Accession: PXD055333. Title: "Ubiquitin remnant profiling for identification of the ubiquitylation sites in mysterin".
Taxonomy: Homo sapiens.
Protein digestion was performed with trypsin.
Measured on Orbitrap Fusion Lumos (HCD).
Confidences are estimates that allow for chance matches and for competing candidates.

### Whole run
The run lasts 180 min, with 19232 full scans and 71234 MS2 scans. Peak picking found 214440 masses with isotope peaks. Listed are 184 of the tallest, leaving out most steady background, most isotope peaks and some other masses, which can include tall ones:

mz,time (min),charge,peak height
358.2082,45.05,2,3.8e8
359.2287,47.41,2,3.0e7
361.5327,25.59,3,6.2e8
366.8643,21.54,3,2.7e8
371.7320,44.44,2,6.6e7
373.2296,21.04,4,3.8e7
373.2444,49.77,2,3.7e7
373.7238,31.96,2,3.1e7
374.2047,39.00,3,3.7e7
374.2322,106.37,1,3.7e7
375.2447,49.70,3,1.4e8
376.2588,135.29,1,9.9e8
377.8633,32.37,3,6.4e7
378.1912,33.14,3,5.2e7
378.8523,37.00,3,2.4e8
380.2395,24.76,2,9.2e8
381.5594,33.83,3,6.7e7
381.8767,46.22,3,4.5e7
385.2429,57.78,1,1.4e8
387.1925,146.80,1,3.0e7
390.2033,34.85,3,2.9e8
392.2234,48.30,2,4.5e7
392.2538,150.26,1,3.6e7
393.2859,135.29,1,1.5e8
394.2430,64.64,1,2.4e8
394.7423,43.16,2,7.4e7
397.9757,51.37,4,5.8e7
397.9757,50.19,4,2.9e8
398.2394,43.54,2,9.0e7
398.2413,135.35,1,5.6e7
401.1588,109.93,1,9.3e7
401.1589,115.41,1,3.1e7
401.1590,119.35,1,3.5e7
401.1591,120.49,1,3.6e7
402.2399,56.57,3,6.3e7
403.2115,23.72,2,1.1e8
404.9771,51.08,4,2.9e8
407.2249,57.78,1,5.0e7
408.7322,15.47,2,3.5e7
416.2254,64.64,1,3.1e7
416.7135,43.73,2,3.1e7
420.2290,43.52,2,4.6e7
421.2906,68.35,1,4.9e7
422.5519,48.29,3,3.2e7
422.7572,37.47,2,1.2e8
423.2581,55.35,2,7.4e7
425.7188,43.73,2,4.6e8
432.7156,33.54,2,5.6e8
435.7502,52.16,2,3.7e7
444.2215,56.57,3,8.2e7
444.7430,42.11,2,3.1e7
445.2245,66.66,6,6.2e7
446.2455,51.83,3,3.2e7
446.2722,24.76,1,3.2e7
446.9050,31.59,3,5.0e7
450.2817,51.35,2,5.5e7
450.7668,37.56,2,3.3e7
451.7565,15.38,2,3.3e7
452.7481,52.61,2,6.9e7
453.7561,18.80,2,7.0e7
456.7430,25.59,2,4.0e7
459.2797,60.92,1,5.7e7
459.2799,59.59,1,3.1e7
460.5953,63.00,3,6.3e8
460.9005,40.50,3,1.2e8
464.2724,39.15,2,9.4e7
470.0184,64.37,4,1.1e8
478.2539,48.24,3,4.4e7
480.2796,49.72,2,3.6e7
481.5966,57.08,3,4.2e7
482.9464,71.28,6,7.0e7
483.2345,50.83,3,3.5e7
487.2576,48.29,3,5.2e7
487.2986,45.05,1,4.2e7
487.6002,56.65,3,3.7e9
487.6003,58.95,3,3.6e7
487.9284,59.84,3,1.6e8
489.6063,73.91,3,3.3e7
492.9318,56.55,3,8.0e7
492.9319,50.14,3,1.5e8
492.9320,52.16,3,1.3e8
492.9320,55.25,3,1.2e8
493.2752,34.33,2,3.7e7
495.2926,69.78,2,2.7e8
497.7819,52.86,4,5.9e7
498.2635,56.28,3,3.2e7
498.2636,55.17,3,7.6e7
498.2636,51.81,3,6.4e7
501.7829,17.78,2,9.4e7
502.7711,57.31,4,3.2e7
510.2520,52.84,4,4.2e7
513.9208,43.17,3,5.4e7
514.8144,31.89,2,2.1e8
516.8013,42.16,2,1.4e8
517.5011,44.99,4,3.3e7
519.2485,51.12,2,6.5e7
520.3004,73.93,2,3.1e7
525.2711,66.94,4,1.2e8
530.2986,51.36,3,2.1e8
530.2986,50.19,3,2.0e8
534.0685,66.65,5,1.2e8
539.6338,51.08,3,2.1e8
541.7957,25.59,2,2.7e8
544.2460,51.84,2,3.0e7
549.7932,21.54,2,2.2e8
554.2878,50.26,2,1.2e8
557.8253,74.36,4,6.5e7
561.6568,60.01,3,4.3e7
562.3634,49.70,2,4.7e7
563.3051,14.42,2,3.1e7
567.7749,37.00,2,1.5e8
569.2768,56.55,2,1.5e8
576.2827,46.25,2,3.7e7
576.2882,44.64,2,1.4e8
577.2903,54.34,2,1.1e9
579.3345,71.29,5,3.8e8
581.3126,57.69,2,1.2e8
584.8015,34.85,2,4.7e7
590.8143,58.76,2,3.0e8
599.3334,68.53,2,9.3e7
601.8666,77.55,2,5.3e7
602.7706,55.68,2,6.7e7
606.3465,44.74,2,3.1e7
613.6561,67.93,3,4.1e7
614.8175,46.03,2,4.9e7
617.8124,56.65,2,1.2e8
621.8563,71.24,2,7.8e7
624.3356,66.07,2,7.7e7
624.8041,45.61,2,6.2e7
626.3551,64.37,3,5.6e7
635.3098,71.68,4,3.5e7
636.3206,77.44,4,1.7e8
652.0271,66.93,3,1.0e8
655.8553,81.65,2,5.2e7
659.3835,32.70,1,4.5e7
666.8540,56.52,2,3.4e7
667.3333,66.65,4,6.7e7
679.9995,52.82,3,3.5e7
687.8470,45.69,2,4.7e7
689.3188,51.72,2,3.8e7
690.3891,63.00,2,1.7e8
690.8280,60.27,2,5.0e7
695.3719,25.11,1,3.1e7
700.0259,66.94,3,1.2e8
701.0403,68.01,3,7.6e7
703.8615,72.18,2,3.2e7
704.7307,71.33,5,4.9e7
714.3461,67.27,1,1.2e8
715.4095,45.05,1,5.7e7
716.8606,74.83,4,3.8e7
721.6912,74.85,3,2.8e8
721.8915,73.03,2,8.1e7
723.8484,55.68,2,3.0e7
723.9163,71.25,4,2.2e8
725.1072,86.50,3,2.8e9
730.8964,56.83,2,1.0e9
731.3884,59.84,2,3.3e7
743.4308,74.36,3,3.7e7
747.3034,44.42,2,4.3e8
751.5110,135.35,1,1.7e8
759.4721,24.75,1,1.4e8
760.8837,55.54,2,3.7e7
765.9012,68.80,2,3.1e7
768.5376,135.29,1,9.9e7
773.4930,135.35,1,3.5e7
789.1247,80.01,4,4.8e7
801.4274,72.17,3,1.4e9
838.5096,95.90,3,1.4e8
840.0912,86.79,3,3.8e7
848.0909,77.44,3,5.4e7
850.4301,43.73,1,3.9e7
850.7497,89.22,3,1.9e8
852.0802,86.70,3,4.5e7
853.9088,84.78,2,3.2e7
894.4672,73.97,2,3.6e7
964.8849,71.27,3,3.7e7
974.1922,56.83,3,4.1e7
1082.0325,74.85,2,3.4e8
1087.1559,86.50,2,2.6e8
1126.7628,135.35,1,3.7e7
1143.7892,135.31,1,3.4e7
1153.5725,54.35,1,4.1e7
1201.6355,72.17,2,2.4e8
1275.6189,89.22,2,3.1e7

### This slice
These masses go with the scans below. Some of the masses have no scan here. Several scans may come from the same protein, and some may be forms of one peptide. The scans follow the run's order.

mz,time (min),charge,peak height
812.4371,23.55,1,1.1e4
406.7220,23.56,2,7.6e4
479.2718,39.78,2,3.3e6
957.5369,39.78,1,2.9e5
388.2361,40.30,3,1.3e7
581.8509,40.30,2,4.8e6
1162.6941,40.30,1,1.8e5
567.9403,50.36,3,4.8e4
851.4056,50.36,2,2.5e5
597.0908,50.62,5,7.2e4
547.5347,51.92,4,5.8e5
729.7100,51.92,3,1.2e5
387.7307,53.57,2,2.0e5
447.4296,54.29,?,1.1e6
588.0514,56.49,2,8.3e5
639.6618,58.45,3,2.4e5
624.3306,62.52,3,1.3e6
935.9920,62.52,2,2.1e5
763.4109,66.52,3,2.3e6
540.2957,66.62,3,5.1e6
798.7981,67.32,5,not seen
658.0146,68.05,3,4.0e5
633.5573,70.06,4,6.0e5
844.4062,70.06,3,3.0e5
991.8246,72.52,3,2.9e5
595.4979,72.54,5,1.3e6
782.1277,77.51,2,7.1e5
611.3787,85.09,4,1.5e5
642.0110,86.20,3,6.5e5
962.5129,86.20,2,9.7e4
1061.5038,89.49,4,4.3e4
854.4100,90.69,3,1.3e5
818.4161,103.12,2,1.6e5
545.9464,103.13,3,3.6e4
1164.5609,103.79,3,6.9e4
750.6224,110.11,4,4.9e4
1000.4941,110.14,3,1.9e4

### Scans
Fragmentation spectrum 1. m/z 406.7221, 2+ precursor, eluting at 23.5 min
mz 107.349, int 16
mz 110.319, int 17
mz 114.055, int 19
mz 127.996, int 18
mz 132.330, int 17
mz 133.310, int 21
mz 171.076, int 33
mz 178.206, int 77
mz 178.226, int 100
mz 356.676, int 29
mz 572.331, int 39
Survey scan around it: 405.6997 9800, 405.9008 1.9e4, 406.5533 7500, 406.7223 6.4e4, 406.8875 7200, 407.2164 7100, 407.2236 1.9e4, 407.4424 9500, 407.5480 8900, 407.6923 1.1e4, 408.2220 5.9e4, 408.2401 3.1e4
Top hit: [Acetyl]-AGAGPK[GG]R 0.90
From: Large neutral amino acids transporter small subunit 1 (SLC7A5, Q01650) (or a close relative)
Annotated peaks:
b2	171.076
b1	114.055

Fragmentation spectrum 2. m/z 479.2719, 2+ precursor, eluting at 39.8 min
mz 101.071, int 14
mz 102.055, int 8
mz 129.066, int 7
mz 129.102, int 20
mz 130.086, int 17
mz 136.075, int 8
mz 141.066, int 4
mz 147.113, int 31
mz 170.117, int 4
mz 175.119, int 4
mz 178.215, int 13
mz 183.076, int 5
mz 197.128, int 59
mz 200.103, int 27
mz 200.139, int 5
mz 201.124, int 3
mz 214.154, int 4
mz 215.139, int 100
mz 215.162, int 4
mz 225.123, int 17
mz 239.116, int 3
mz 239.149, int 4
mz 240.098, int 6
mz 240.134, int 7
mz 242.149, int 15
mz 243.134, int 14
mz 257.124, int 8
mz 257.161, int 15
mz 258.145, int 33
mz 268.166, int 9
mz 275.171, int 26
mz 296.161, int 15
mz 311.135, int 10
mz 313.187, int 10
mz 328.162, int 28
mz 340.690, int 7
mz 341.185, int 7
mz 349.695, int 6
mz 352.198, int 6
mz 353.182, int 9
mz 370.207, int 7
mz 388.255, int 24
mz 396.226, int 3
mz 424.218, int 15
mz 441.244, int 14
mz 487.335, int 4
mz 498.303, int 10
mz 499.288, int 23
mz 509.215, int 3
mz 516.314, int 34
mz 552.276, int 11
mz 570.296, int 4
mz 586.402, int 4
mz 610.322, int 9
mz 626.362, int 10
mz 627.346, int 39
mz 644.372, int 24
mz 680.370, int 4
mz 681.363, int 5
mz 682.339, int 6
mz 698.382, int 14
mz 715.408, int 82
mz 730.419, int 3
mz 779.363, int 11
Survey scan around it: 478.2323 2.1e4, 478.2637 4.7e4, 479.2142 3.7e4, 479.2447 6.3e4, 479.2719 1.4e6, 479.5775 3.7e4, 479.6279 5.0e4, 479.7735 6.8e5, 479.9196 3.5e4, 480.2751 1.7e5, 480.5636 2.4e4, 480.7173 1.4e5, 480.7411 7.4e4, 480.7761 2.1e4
Top hit: ELAQQIQK 0.99
From: Eukaryotic initiation factor 4A-I (EIF4A1, P60842) (or a close relative)
Annotated peaks:
a2	215.139
y6	715.408
y5-NH3	627.346
y4	516.314
y2-NH3	258.145
y1	147.113
int. AQQ	328.162
int. AQ	200.103
y2	275.171
y5	644.372
y3	388.255
y4-NH3	499.288
y1-H2O	129.102
b2-H2O	225.123
y1-NH3	130.086
y2-H2O	257.161
int. QI	242.149
b4-H2O	424.218
b3-H2O	296.161
Q immonium	101.071
int. LAQQ	441.244
y6-NH3	698.382
b2	243.134
b5-H2O	552.276
int. LAQ	313.187
y4-H2O	498.303
a1	102.055
int. QQ	257.124
int. QQI	370.207
y6-NH3(2+)	349.695
int. QI-CO	214.154

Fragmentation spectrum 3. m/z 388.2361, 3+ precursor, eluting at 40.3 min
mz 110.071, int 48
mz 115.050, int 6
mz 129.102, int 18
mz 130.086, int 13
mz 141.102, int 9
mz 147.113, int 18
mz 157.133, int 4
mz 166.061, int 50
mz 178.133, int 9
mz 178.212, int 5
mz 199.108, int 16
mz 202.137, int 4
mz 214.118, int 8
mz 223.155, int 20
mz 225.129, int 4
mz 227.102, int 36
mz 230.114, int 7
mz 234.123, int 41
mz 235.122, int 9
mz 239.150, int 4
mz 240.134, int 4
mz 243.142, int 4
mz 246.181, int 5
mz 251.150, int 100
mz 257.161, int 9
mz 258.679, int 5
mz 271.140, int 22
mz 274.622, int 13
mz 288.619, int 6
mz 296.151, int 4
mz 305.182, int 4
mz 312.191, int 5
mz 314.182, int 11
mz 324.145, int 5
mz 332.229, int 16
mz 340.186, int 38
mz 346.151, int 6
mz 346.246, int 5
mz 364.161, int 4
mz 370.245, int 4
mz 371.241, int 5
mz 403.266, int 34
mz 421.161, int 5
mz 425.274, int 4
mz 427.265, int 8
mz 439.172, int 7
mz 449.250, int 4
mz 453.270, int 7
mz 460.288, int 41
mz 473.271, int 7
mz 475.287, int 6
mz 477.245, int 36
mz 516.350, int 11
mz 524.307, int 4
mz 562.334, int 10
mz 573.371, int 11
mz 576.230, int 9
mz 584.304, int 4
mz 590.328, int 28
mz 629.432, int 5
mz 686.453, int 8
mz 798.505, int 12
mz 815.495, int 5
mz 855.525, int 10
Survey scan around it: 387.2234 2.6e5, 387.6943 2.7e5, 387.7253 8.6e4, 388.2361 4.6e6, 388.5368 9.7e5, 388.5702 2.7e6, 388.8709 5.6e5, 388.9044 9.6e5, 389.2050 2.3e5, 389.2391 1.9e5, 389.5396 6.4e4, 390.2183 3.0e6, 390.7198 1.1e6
Top hit: IHPELLAK[GG]K 0.99
From: Core histone macro-H2A.1 (MACROH2A1, O75367) (or a close relative)
Annotated peaks:
b2	251.150
H immonium	110.071
y3	460.288
int. PEL	340.186
b4	477.245
b5	590.328
a2	223.155
y1-H2O	129.102
y1	147.113
y1-NH3	130.086
y4	573.371
a5	562.334
y5	686.453
int. LAK[GG]	427.265
int. PELL	453.270
int. HPE-H2O	346.151
y2-H2O	371.241
y6	815.495
a4	449.250
int. HPE	364.161
int. PELLA	524.307

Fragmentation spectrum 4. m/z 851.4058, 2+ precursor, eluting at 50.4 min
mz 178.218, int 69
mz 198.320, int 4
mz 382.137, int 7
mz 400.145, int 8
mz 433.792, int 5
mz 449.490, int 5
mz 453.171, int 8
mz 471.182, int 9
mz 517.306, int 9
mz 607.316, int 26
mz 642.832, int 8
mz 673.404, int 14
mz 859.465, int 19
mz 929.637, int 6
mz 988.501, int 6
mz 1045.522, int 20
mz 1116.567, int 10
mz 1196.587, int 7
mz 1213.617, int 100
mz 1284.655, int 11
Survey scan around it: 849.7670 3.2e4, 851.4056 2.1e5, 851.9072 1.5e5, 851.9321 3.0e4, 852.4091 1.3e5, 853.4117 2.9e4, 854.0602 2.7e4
Top hit: SADGSAPAGEGEGVTLQR 0.90
From: Large neutral amino acids transporter small subunit 1 (SLC7A5, Q01650)
Annotated peaks:
y12	1213.617
y12(2+)	607.316
y10	1045.522
y8	859.465
y6	673.404
y13	1284.655
y11	1116.567
y4	517.306
b6-H2O	471.182
y13(2+)	642.832
b5-H2O	400.145
y12-NH3	1196.587
y9	988.501

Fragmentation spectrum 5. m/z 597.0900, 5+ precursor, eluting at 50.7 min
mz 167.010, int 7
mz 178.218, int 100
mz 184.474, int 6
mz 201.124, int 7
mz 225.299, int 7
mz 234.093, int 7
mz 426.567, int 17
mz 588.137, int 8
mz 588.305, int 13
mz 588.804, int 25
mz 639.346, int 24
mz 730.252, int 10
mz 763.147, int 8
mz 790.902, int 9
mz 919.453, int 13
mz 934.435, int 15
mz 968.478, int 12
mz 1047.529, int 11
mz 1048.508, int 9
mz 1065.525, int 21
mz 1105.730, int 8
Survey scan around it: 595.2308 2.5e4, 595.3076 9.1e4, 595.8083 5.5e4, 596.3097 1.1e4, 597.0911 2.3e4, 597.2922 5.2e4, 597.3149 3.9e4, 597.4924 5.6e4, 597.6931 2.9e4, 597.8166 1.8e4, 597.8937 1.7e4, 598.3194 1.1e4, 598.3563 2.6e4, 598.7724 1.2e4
Top hit: unknown

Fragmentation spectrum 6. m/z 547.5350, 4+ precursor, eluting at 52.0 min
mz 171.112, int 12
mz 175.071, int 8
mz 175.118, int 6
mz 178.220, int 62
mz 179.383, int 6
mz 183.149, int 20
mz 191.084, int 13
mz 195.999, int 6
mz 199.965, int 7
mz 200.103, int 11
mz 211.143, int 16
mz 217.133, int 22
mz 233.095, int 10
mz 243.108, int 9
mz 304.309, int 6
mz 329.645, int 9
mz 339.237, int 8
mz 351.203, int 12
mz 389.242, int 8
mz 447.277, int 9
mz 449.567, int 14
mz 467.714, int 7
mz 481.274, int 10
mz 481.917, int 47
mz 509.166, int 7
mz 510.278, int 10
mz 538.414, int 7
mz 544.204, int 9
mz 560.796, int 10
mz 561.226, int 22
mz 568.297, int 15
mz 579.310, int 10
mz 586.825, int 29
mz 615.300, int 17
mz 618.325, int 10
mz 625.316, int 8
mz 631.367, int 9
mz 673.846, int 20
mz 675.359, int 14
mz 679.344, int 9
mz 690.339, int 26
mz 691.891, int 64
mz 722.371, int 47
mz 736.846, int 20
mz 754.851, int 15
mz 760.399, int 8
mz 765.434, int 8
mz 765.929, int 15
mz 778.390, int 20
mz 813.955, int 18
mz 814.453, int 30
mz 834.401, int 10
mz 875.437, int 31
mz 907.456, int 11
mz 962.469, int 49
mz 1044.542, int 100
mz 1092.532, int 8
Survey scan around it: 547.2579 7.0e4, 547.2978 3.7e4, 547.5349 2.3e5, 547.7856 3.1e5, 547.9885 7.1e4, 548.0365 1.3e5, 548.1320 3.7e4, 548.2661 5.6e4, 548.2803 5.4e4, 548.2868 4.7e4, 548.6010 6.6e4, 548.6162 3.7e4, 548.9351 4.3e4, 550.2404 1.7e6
Top hit: SSGSNQPFPIKPLSESK[GG]NR 0.99
From: Palmitoyltransferase ZDHHC20 (ZDHHC20, Q5W0Z9)
Annotated peaks:
y8	1044.542
y11(2+)	691.891
y13(2+) M+1	814.453
y9(2+)	586.825
b6	561.226
y13(2+)	813.955
y12(2+) M+1	765.929
y6	834.401
y4	618.325
b6-NH3	544.204
b2	175.071
y12(2+)	765.434
int. PIK	339.237
y1	175.118

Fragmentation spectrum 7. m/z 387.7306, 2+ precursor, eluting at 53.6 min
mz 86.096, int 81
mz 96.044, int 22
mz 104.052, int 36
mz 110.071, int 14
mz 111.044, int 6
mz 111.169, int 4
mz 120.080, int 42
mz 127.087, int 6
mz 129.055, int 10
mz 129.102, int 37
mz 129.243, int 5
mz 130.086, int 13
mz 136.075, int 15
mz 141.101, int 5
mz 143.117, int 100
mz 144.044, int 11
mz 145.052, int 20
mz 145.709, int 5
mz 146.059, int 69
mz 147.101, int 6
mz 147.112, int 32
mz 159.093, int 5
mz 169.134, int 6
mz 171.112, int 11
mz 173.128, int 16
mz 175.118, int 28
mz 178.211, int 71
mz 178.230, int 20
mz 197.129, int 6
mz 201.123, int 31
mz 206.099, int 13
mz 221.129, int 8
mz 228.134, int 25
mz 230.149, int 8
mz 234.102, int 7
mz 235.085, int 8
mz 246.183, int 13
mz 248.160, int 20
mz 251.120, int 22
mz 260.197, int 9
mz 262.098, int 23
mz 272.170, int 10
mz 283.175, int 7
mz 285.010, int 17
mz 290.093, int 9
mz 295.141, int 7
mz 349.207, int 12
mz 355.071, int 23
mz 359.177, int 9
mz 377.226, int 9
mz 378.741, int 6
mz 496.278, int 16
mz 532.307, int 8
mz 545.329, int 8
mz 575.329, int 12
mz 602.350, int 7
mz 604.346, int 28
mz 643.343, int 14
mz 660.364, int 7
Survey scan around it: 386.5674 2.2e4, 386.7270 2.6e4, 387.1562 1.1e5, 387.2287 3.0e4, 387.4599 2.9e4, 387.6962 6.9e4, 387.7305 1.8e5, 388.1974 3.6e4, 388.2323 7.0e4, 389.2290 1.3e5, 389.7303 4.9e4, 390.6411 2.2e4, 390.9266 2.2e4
Top hit: GLGGIMVK 0.60
From: Metastasis-associated protein MTA2 (MTA2, O94776), if the peptide is right
Annotated peaks:
a2	143.117
L/I immonium	86.096
y1-H2O	129.102
M immonium	104.052
y1	147.112
y6	604.346
b3	228.134
y1-NH3	130.086
y2	246.183
b2	171.112
int. GGIM	359.177
y3	377.226

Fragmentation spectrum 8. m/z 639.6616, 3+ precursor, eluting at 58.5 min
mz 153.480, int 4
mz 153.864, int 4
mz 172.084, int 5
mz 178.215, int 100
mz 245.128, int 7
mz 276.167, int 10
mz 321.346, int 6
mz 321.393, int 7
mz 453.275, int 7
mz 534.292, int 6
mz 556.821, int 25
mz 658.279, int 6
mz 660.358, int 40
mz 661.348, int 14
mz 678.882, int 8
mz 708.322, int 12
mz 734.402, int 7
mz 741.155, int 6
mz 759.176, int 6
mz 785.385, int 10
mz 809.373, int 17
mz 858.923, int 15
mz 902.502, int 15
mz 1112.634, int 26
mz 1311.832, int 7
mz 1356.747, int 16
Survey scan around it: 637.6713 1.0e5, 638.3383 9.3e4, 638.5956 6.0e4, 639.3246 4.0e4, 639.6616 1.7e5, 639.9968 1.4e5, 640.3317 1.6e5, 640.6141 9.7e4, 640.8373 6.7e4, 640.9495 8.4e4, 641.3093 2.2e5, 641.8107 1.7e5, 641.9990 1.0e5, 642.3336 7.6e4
Top hit: SSGSNQPFPIK[GG]PLSESK 0.90
From: Palmitoyltransferase ZDHHC20 (ZDHHC20, Q5W0Z9)
Annotated peaks:
y6	660.358
y9	1112.634
y9(2+)	556.821
y11	1356.747
y7	902.502
y11(2+)	678.882
y12-NH3(2+)	734.402
b7	658.279

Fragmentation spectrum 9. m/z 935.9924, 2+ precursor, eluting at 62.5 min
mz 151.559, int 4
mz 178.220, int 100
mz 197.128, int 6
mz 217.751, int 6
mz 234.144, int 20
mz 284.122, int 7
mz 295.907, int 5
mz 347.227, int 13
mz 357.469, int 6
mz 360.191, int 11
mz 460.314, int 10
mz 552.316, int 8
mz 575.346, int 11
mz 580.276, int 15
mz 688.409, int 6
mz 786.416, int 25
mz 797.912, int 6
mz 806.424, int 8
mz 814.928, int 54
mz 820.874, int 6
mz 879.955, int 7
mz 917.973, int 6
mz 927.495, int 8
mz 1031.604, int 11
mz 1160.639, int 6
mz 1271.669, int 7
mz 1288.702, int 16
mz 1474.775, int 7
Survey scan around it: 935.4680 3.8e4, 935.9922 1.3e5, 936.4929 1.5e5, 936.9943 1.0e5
Top hit: LEGPGEQETK[GG]LDLISK 0.99
From: Equilibrative nucleoside transporter 1 (SLC29A1, Q99808)
Annotated peaks:
y14(2+)	814.928
y13(2+)	786.416
y2	234.144
y10	1288.702
y3	347.227
y5	575.346
y8	1031.604
y4	460.314
y14-NH3(2+)	806.424
prec-NH3(2+)	927.495
y12	1474.775
y10-NH3	1271.669
int. EGP	284.122
y9	1160.639

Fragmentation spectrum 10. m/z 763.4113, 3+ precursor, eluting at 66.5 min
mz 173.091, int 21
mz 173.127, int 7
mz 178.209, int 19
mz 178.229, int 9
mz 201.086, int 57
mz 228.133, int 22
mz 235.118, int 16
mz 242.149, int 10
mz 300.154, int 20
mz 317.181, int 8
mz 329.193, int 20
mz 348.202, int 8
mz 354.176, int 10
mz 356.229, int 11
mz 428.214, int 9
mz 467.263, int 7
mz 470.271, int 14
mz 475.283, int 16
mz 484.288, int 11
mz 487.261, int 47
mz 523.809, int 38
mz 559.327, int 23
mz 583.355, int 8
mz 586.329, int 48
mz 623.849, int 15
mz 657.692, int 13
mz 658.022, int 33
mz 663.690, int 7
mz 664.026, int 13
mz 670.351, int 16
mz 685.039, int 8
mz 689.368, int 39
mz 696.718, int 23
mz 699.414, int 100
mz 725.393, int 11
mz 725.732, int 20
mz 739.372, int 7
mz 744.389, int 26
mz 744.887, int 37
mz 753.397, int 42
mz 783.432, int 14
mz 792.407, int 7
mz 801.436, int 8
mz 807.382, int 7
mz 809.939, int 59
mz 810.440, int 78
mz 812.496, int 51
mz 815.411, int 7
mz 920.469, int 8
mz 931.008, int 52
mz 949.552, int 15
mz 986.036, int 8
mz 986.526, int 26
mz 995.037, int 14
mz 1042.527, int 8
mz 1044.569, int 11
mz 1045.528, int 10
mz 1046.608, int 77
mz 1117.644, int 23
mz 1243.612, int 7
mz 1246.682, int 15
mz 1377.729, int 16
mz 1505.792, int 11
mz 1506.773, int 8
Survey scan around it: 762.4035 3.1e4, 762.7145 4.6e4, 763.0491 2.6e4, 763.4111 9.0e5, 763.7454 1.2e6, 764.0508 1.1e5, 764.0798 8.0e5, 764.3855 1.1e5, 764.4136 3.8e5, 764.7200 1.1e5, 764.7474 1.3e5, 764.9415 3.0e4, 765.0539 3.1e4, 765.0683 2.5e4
Top hit: AEVQK[GG]LQMEAPHIIVGTPGR 0.99
From: Eukaryotic initiation factor 4A-I (EIF4A1, P60842)
Annotated peaks:
y7	699.414
y15(2+) M+1	810.440
y10	1046.608
y15(2+)	809.939
b2	201.086
y16(2+)	931.008
y8	812.496
y6	586.329
y5	487.261
y14(2+)	753.397
y13(2+)	689.368
y10(2+)	523.809
y14-NH3(2+)	744.887
y14-H2O(2+)	744.389
y17-NH3(2+)	986.526
y11(2+)	559.327
y18(3+)	696.718
y11	1117.644
int. VQ	228.133
a2	173.091
b3	300.154
y3	329.193
y13	1377.729
b5	670.351
int. PH	235.118
y9(2+)	475.283
y12	1246.682
y9	949.552
y12(2+)	623.849
b6	783.432
int. VQK[GG]	470.271
y17(2+)	995.037
y17(3+) M+1	664.026
y18(2+)	1044.569
int. QK[GG]L	484.288
int. K[GG]L	356.229
y14	1505.792
int. LQ	242.149
b4	428.214
b8	1042.527
y17-H2O(2+)	986.036
int. VQK[GG]L	583.355
int. PHI	348.202
y17(3+)	663.690

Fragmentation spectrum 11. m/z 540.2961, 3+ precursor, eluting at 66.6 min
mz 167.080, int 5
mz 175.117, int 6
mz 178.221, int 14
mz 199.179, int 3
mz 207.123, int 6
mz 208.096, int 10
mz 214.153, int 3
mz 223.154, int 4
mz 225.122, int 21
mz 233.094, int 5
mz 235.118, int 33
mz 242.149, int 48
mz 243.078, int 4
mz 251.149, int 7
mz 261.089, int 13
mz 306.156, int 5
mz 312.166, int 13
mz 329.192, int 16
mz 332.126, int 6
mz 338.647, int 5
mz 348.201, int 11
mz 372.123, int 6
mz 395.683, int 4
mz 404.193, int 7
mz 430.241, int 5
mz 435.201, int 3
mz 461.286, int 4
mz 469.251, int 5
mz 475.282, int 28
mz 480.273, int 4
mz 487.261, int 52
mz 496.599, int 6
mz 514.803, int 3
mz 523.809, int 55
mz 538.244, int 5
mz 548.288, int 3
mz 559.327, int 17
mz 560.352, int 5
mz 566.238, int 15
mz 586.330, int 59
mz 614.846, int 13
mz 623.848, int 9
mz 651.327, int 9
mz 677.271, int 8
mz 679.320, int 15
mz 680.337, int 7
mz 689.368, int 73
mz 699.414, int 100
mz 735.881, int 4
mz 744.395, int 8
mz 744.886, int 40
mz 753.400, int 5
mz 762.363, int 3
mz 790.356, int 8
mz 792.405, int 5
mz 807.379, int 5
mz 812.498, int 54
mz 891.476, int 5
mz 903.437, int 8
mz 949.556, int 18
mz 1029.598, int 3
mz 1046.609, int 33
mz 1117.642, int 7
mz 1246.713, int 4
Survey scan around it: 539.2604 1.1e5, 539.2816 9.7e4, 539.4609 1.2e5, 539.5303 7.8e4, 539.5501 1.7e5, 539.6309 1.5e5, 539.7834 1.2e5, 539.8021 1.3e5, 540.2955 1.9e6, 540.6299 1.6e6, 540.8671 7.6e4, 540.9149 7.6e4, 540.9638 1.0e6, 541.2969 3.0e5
Compared with scan 10, the neutral mass is about 669.35 Da lighter. Shared peaks include that scan's y9(2+), y10, y10(2+), y11, y11(2+), y12(2+), y13(2+) and y14(2+).
Top hit: LQMEAPHIIVGTPGR 0.99
From: Eukaryotic initiation factor 4A-I (EIF4A1, P60842)
Annotated peaks:
y7	699.414
y13(2+)	689.368
y6	586.330
y10(2+)	523.809
y8	812.498
y5	487.261
b2	242.149
y14-NH3(2+)	744.886
y10	1046.609
int. PH	235.118
y9(2+)	475.282
b2-NH3	225.122
y9	949.556
y11(2+)	559.327
y3	329.192
int. ME	261.089
y12-H2O(2+)	614.846
y3-NH3	312.166
int. PHI	348.201
y12(2+)	623.848
y14-H2O(2+)	744.395
b7-NH3	790.356
b8-NH3	903.437
y11	1117.642
int. HI	251.149
b7(2+)	404.193
int. MEA	332.126
int. PH-CO	207.123
y1	175.117
y4	430.241
b7	807.379
int. PHIIV	560.352
int. ME-CO	233.094
int. APH	306.156
y14(2+)	753.400
y5-H2O	469.251
int. PHII	461.286
int. HI-CO	223.154
b7-NH3(2+)	395.683
int. ME-H2O	243.078
a2	214.153
y10-H2O(2+)	514.803
int. EAPH	435.201

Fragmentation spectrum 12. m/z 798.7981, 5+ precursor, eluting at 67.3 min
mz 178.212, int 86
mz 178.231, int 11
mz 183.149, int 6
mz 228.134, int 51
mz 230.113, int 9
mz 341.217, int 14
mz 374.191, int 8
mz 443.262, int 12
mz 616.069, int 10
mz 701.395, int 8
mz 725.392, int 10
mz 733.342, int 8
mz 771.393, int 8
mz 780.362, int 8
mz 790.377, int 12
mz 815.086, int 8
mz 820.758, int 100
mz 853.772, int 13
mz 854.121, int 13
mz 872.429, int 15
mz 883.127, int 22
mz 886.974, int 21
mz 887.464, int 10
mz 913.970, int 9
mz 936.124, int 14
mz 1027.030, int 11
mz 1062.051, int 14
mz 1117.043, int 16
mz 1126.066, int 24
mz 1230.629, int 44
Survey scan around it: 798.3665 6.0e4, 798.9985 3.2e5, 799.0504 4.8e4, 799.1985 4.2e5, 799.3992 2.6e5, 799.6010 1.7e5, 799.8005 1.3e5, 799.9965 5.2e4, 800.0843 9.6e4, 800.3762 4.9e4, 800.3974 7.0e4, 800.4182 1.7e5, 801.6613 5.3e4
Top hit: LNIPDTATETQC[Carbamidomethyl]SVPIQC[Carbamidomethyl]TDKTDK[GG]QEALFKPQAK 0.40; LNIPDTATETQC[Carbamidomethyl]SVPIQC[Carbamidomethyl]TDKTDKQEALFK[GG]PQAK 0.10; LNIPDTATETQC[Carbamidomethyl]SVPIQC[Carbamidomethyl]TDK[GG]TDKQEALFKPQAK 0.10
From: TRAF family member-associated NF-kappa-B activator (TANK, Q92844), if the peptide is right
Annotated peaks (first sequence):
y20(3+)	820.758
b2	228.134
y20(2+)	1230.629
y18-NH3(2+)	1117.043
y23(3+)	936.124
b3	341.217
y21(3+)	853.772
y4	443.262
b7	725.392
int. TQ	230.113
y11(2+)	701.395

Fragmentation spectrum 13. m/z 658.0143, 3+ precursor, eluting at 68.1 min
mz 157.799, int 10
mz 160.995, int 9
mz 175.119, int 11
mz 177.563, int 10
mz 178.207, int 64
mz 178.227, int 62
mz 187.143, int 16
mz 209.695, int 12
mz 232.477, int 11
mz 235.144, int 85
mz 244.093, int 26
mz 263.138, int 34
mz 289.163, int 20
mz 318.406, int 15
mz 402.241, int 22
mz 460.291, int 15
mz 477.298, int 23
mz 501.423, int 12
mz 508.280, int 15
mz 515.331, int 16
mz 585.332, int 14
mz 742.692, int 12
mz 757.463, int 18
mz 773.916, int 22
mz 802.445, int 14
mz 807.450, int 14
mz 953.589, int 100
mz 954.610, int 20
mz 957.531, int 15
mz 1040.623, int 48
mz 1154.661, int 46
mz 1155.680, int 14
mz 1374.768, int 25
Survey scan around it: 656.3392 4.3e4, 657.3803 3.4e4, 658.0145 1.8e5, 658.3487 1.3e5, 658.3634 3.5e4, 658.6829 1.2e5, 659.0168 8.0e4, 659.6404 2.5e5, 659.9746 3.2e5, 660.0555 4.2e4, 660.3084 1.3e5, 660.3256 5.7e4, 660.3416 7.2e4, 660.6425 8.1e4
Top hit: VYYTAGYNSPVK[GG]LLNR 0.99
From: Heme-binding protein 2 (HEBP2, Q9Y5Z4)
Annotated peaks:
y7	953.589
a2	235.144
y8	1040.623
y9	1154.661
b2	263.138
y11	1374.768
y7(2+)	477.298
y13(2+)	773.916
y3	402.241
y2	289.163
y5	757.463
y4	515.331
y1	175.119

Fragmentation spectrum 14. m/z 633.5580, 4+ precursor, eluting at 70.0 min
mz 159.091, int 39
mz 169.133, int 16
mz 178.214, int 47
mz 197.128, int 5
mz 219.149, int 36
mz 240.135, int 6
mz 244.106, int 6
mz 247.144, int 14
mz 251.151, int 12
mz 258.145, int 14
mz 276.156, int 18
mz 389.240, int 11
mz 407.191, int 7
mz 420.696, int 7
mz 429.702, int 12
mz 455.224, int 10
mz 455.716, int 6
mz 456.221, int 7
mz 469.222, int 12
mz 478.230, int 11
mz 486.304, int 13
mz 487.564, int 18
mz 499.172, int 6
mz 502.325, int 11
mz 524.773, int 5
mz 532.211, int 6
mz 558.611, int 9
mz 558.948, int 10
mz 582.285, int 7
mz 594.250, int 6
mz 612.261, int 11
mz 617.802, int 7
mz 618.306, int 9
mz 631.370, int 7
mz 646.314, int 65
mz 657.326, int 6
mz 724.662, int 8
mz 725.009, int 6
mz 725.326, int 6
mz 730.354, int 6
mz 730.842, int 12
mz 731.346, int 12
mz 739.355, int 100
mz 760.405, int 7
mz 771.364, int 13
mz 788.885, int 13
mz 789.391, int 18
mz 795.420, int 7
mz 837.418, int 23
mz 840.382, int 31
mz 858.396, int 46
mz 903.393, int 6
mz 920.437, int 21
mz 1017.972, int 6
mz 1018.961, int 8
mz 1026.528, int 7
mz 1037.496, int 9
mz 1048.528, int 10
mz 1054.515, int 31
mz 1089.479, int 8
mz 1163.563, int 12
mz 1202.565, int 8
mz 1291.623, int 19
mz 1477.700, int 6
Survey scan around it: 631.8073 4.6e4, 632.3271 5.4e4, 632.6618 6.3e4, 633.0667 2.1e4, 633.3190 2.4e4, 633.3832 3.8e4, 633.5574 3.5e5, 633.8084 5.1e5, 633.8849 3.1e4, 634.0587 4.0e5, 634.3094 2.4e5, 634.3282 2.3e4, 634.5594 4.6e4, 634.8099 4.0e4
Top hit: FVIHC[Carbamidomethyl]NSPVWGADKC[Carbamidomethyl]EELLEK 0.99
From: Core histone macro-H2A.1 (MACROH2A1, O75367)
Annotated peaks:
y12(2+)	739.355
y11(2+)	646.314
b7	858.396
W immonium	159.091
a2	219.149
b7-H2O	840.382
b9	1054.515
y14(2+)	837.418
y7	920.437
y11	1291.623
y2	276.156
y13(2+) M+1	789.391
int. PV-CO	169.133
y2-H2O	258.145
b2	247.144
b6	771.364
y13(2+)	788.885
y9	1163.563
b7(2+)	429.702
y12-NH3(2+) M+1	731.346
b8-H2O(2+)	469.222
int. IH	251.151
y12-NH3(2+)	730.842
y4	502.325
y3	389.240
b8(2+)	478.230
y14(3+) M+1	558.948
y8	1048.528
y10(2+) M+1	618.306
y14(3+)	558.611
b9-NH3	1037.496
y18(3+)	724.662
y5	631.370
y6	760.405
y10(2+)	617.802
b7-H2O(2+)	420.696
y9(2+)	582.285
y17(2+)	1017.972
b5	657.326
y12	1477.700
int. C[Carbamidomethyl]EEL	532.211
int. HC[Carbamidomethyl]NS	499.172
y12-H2O(2+)	730.354
int. PV	197.128
y8(2+)	524.773

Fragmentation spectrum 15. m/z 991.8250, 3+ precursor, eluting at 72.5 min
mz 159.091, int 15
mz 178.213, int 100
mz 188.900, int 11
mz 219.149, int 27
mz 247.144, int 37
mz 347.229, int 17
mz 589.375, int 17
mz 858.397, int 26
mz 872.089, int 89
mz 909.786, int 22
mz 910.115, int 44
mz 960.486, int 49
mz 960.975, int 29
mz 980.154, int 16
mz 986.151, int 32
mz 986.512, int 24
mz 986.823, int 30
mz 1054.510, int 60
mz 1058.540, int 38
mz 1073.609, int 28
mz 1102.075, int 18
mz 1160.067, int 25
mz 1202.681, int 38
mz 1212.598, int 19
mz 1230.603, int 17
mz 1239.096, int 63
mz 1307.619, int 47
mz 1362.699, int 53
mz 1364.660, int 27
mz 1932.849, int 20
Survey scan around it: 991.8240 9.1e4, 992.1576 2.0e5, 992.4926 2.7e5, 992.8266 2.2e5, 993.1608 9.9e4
Against scan 14, this peptide measures about 442.25 Da heavier. Recurring here: that scan's b2, b7 and b9. Moved by the same mass, divided by the ion's charge: scan 14's y5 to 1073.609 (y8 here), y6 to 1202.681 (y9 here), y7 to 1362.699 (y10 here), y12(2+) to 960.486 (y15(2+) here), y14(2+) to 1058.540 (y17(2+) here).
Top hit: FVIHC[Carbamidomethyl]NSPVWGADKC[Carbamidomethyl]EELLEK[GG]TVK 0.99
From: Core histone macro-H2A.1 (MACROH2A1, O75367)
Annotated peaks:
y21(3+)	872.089
y20(2+)	1239.096
b9	1054.510
y10	1362.699
y15(2+)	960.486
y21(2+)	1307.619
y22(3+) M+1	910.115
y9	1202.681
y17(2+)	1058.540
b2	247.144
prec-NH3(3+)	986.151
y8	1073.609
a2	219.149
b22(2+)	1364.660
b7	858.397
y22(3+)	909.786
y18(2+)	1102.075
y20-NH3(2+)	1230.603
y4	589.375
y3	347.229
W immonium	159.091

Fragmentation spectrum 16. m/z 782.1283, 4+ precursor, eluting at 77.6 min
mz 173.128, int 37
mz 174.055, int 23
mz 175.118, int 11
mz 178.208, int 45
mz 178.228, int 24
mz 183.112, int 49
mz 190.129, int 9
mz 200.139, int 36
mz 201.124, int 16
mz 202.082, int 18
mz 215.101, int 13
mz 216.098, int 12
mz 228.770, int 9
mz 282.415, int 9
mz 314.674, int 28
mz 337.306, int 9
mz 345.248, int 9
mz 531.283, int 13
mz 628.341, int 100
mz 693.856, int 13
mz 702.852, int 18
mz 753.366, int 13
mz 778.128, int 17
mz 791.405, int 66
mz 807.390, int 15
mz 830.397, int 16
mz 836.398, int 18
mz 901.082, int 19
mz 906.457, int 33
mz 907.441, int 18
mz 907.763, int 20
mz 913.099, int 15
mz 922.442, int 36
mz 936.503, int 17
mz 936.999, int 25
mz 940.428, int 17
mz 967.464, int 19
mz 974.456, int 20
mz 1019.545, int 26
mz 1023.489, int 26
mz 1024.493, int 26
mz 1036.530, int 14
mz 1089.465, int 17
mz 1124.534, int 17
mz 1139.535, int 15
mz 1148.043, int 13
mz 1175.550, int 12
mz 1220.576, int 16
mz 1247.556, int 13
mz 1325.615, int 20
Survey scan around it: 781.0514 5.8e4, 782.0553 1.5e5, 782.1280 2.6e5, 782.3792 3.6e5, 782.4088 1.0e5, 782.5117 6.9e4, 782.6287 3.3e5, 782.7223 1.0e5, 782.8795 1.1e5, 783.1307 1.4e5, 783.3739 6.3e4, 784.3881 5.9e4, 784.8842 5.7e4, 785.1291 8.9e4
Top hit: no peptide assigned

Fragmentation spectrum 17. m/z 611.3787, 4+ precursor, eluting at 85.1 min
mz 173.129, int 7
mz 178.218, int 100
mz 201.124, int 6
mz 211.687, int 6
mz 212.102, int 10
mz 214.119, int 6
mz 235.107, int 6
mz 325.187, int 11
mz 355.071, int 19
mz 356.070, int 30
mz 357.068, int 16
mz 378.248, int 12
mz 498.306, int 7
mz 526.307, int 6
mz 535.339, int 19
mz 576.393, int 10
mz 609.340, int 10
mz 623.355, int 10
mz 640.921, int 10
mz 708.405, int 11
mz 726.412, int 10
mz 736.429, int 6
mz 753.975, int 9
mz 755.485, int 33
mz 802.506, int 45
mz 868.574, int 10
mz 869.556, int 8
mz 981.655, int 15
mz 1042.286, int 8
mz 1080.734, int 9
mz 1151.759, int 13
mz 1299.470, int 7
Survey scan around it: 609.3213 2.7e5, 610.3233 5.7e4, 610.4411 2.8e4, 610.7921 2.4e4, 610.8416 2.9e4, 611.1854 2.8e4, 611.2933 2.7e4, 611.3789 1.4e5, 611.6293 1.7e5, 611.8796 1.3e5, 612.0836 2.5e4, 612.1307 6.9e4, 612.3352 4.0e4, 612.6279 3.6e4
Top hit: VPLAESK[GG]LLPAKRGLLEKPLR 0.45; VPLAESKLLPAK[GG]RGLLEKPLR 0.15
From: EvC complex member EVC (EVC, P57679), if the peptide is right
Annotated peaks (first sequence):
y6	755.485
y6(2+)	378.248
y7	868.574
y11(2+)	640.921

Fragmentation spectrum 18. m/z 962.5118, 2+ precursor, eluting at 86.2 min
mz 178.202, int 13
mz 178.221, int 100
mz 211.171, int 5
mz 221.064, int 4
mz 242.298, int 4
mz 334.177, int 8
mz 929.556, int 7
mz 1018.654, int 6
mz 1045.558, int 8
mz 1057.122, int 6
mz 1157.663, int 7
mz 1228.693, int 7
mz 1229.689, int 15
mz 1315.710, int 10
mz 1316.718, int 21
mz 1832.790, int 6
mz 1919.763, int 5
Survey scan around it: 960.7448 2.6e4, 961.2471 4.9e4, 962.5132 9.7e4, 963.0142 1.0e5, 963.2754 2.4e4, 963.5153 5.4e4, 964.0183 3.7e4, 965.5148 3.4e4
Top hit: VAYFQSALDK[GG]LNEAIK 0.85
From: Tyrosine-protein phosphatase non-receptor type 23 (PTPN23, Q9H3S7)
Annotated peaks:
y11	1315.710
b3	334.177
y10	1228.693
y9	1157.663
y7	929.556

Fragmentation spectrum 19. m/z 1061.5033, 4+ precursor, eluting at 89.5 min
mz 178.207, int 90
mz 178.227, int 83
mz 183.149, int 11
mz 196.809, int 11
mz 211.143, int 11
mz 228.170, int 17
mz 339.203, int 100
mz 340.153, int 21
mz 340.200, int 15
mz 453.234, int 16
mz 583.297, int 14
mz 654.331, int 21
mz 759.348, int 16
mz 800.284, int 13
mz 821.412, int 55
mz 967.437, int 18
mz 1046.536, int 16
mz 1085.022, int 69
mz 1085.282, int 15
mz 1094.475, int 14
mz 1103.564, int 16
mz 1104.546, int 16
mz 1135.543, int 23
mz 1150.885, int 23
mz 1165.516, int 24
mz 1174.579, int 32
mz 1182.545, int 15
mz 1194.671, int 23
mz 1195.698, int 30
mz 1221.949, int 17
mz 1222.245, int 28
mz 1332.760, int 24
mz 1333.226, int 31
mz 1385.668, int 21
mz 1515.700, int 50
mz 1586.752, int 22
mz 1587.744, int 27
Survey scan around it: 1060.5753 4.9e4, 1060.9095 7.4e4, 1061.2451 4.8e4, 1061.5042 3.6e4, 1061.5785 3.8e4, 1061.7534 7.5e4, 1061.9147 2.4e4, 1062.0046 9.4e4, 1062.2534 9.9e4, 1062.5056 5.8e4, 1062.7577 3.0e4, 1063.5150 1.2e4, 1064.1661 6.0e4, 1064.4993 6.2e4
Top hit: [Acetyl]-AEPLQPDPGAAEDAAAQAVETPGWK[GG]APEDAGPQPGSYEIR 0.90
From: Heme-binding protein 2 (HEBP2, Q9Y5Z4)
Annotated peaks:
int. PLQ	339.203
y19(2+)	1085.022
y7	821.412
y14	1515.700
y11	1174.579
y15 M+1	1587.744
y33(3+)	1150.885
y20(2+)	1135.543
y15	1586.752
b3	340.153
b4	453.234
y9	1046.536
y10	1103.564
int. PGWK[GG]	583.297

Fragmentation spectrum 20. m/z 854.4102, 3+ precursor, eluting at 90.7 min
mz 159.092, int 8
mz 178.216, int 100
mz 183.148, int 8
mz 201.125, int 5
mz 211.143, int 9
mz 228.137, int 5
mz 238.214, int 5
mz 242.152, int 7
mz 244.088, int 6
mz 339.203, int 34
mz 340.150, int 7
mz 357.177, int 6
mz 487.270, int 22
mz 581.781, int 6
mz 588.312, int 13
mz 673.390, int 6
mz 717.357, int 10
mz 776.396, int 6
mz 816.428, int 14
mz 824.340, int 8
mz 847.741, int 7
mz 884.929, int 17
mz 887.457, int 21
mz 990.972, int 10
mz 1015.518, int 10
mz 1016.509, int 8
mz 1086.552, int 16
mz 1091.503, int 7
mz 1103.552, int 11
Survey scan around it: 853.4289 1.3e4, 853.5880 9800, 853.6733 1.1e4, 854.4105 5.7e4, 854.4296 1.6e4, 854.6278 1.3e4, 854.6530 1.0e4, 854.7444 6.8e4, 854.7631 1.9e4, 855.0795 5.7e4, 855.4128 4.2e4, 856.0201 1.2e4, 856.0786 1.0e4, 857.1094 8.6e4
Top hit: [Acetyl]-AEPLQPDPGAAEDAAAQAVETPGWK 0.90
From: Heme-binding protein 2 (HEBP2, Q9Y5Z4)
Annotated peaks:
int. PLQ	339.203
y4	487.270
y8	887.457
y18(2+)	884.929
y10	1086.552
y7	816.428
y5	588.312
y20(2+)	990.972
y9	1015.518
y6	717.357
W immonium	159.092
b3	340.150

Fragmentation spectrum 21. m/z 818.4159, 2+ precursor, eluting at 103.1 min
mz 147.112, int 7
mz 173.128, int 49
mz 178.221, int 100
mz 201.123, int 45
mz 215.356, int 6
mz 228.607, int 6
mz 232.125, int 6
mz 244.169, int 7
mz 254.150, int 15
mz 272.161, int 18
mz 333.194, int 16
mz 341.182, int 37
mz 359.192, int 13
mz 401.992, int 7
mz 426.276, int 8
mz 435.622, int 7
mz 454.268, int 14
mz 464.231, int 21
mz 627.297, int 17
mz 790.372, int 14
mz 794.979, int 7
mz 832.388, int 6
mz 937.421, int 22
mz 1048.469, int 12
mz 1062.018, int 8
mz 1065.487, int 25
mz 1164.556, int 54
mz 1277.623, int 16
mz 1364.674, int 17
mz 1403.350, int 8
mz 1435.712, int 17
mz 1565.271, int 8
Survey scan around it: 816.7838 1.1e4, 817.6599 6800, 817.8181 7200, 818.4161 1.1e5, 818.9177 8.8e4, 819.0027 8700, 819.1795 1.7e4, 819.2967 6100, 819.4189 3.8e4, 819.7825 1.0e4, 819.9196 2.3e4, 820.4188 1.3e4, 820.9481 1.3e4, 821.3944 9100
Top hit: SLASIVQFYYMWK 0.99
From: Metastasis-associated protein MTA2 (MTA2, O94776)
Annotated peaks:
y8	1164.556
a2	173.128
b2	201.123
b4-H2O	341.182
y7	1065.487
y6	937.421
y3	464.231
b3	272.161
y10	1364.674
y11	1435.712
y4	627.297
y9	1277.623
y2	333.194
b3-H2O	254.150
b5-H2O	454.268
b4	359.192
y7-NH3	1048.469
y1	147.112
a3	244.169

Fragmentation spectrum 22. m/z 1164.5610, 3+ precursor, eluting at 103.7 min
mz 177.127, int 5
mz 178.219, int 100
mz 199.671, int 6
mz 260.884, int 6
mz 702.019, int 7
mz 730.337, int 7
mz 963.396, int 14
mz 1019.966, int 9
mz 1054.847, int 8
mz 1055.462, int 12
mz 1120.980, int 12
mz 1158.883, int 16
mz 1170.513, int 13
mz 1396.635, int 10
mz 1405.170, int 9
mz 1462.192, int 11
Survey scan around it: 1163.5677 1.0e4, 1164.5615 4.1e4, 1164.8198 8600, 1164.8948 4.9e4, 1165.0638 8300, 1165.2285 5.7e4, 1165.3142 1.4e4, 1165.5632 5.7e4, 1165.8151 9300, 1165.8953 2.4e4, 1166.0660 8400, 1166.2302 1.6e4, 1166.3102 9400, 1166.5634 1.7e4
Top hit: ELAQQIQK[GG]VVMALGDYMGASC[Carbamidomethyl]HAC[Carbamidomethyl]IGGTNVR 0.60
From: Eukaryotic initiation factor 4A-I (EIF4A1, P60842), if the peptide is right
Annotated peaks:
prec-NH3(3+)	1158.883
y18(2+)	963.396
y22(2+)	1170.513
y20(2+)	1055.462
y21(2+)	1120.980
y25-NH3(2+)	1396.635
y25(2+)	1405.170
y19(2+)	1019.966
y14(2+)	730.337

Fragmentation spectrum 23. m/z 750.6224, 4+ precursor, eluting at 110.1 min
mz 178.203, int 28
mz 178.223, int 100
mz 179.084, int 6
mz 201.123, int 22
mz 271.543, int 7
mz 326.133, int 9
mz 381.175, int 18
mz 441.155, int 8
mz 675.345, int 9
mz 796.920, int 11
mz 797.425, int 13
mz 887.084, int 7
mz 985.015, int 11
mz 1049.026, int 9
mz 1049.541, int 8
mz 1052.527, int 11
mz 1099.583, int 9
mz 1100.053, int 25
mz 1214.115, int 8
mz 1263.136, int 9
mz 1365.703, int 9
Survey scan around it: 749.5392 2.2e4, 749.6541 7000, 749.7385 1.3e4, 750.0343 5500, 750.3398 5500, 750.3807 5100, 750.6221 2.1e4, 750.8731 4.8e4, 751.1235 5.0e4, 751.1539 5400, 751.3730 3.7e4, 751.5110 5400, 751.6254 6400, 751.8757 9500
Top hit: EVDMVDITEDFLVQAK[GG]TYLGEEGKR 0.90
From: N-terminal Xaa-Pro-Lys N-methyltransferase 1 (NTMT1, Q9BV86)
Annotated peaks:
a2	201.123
y13(2+) M+1	797.425
y9	1052.527
y13(2+)	796.920
y11	1365.703
y6	675.345
b3-H2O	326.133
y17(2+)	1049.026
y21(2+)	1263.136

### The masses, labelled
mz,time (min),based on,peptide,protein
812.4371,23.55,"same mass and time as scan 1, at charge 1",[Acetyl]-AGAGPK[GG]R,SLC7A5 (or a close relative)
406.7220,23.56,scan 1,[Acetyl]-AGAGPK[GG]R,SLC7A5 (or a close relative)
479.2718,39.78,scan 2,ELAQQIQK,EIF4A1 (or a close relative)
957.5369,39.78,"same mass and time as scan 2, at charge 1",ELAQQIQK,EIF4A1 (or a close relative)
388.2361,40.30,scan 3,IHPELLAK[GG]K,MACROH2A1 (or a close relative)
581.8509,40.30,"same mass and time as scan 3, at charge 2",IHPELLAK[GG]K,MACROH2A1 (or a close relative)
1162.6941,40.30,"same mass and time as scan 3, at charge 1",IHPELLAK[GG]K,MACROH2A1 (or a close relative)
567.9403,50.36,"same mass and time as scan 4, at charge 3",SADGSAPAGEGEGVTLQR,SLC7A5
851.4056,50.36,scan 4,SADGSAPAGEGEGVTLQR,SLC7A5
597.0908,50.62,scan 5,not assigned,-
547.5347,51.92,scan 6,SSGSNQPFPIKPLSESK[GG]NR,ZDHHC20
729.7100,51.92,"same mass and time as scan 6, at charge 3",SSGSNQPFPIKPLSESK[GG]NR,ZDHHC20
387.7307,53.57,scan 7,GLGGIMVK (uncertain),"MTA2, if the peptide is right"
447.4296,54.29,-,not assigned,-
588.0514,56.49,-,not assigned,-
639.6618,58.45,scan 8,SSGSNQPFPIK[GG]PLSESK,ZDHHC20
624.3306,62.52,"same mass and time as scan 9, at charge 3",LEGPGEQETK[GG]LDLISK,SLC29A1
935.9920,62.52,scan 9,LEGPGEQETK[GG]LDLISK,SLC29A1
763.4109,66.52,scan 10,AEVQK[GG]LQMEAPHIIVGTPGR,EIF4A1
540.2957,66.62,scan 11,LQMEAPHIIVGTPGR,EIF4A1
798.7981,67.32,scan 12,LNIPDTATETQC[Carbamidomethyl]SVPIQC[Carbamidomethyl]TDKTDK[GG]QEALFKPQAK (only a guess),"TANK, if the peptide is right"
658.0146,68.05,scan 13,VYYTAGYNSPVK[GG]LLNR,HEBP2
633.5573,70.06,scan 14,FVIHC[Carbamidomethyl]NSPVWGADKC[Carbamidomethyl]EELLEK,MACROH2A1
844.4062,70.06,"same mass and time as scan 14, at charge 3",FVIHC[Carbamidomethyl]NSPVWGADKC[Carbamidomethyl]EELLEK,MACROH2A1
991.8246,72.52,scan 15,FVIHC[Carbamidomethyl]NSPVWGADKC[Carbamidomethyl]EELLEK[GG]TVK,MACROH2A1
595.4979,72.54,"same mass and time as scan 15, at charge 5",FVIHC[Carbamidomethyl]NSPVWGADKC[Carbamidomethyl]EELLEK[GG]TVK,MACROH2A1
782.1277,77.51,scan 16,not assigned,-
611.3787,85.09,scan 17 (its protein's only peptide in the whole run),VPLAESK[GG]LLPAKRGLLEKPLR (only a guess),"EVC, if the peptide is right (rests on one peptide)"
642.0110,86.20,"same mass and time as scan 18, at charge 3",VAYFQSALDK[GG]LNEAIK,PTPN23
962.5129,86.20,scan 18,VAYFQSALDK[GG]LNEAIK,PTPN23
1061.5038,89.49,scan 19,[Acetyl]-AEPLQPDPGAAEDAAAQAVETPGWK[GG]APEDAGPQPGSYEIR,HEBP2
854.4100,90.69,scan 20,[Acetyl]-AEPLQPDPGAAEDAAAQAVETPGWK,HEBP2
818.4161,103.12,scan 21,SLASIVQFYYMWK,MTA2
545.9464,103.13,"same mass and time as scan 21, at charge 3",SLASIVQFYYMWK,MTA2
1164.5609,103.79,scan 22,ELAQQIQK[GG]VVMALGDYMGASC[Carbamidomethyl]HAC[Carbamidomethyl]IGGTNVR (uncertain),"EIF4A1, if the peptide is right"
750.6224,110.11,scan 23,EVDMVDITEDFLVQAK[GG]TYLGEEGKR,NTMT1
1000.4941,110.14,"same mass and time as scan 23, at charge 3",EVDMVDITEDFLVQAK[GG]TYLGEEGKR,NTMT1

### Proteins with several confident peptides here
- Scans 1 and 4: 2 peptides of Large neutral amino acids transporter small subunit 1 (SLC7A5, Q01650). These scans cover residues 2-8 and 31-48 of its 507 residues. 1 of the peptides could also come from a close relative.
- Scans 2, 10 and 11: 3 peptides of Eukaryotic initiation factor 4A-I (EIF4A1, P60842). These scans cover residues 111-118 and 142-161 of its 406 residues. 1 of the peptides could also come from a close relative. Scan 22 may belong here too.
- Scans 3, 14 and 15: 3 peptides of Core histone macro-H2A.1 (MACROH2A1, O75367). These scans cover residues 109-117 and 269-292 of its 369 residues. 1 of the peptides could also come from a close relative.
- Scans 6 and 8: 2 peptides of Palmitoyltransferase ZDHHC20 (ZDHHC20, Q5W0Z9). These scans cover residues 315-333 of its 365 residues.
- Scans 13, 19 and 20: 3 peptides of Heme-binding protein 2 (HEBP2, Q9Y5Z4). These scans cover residues 2-41 and 173-188 of its 205 residues.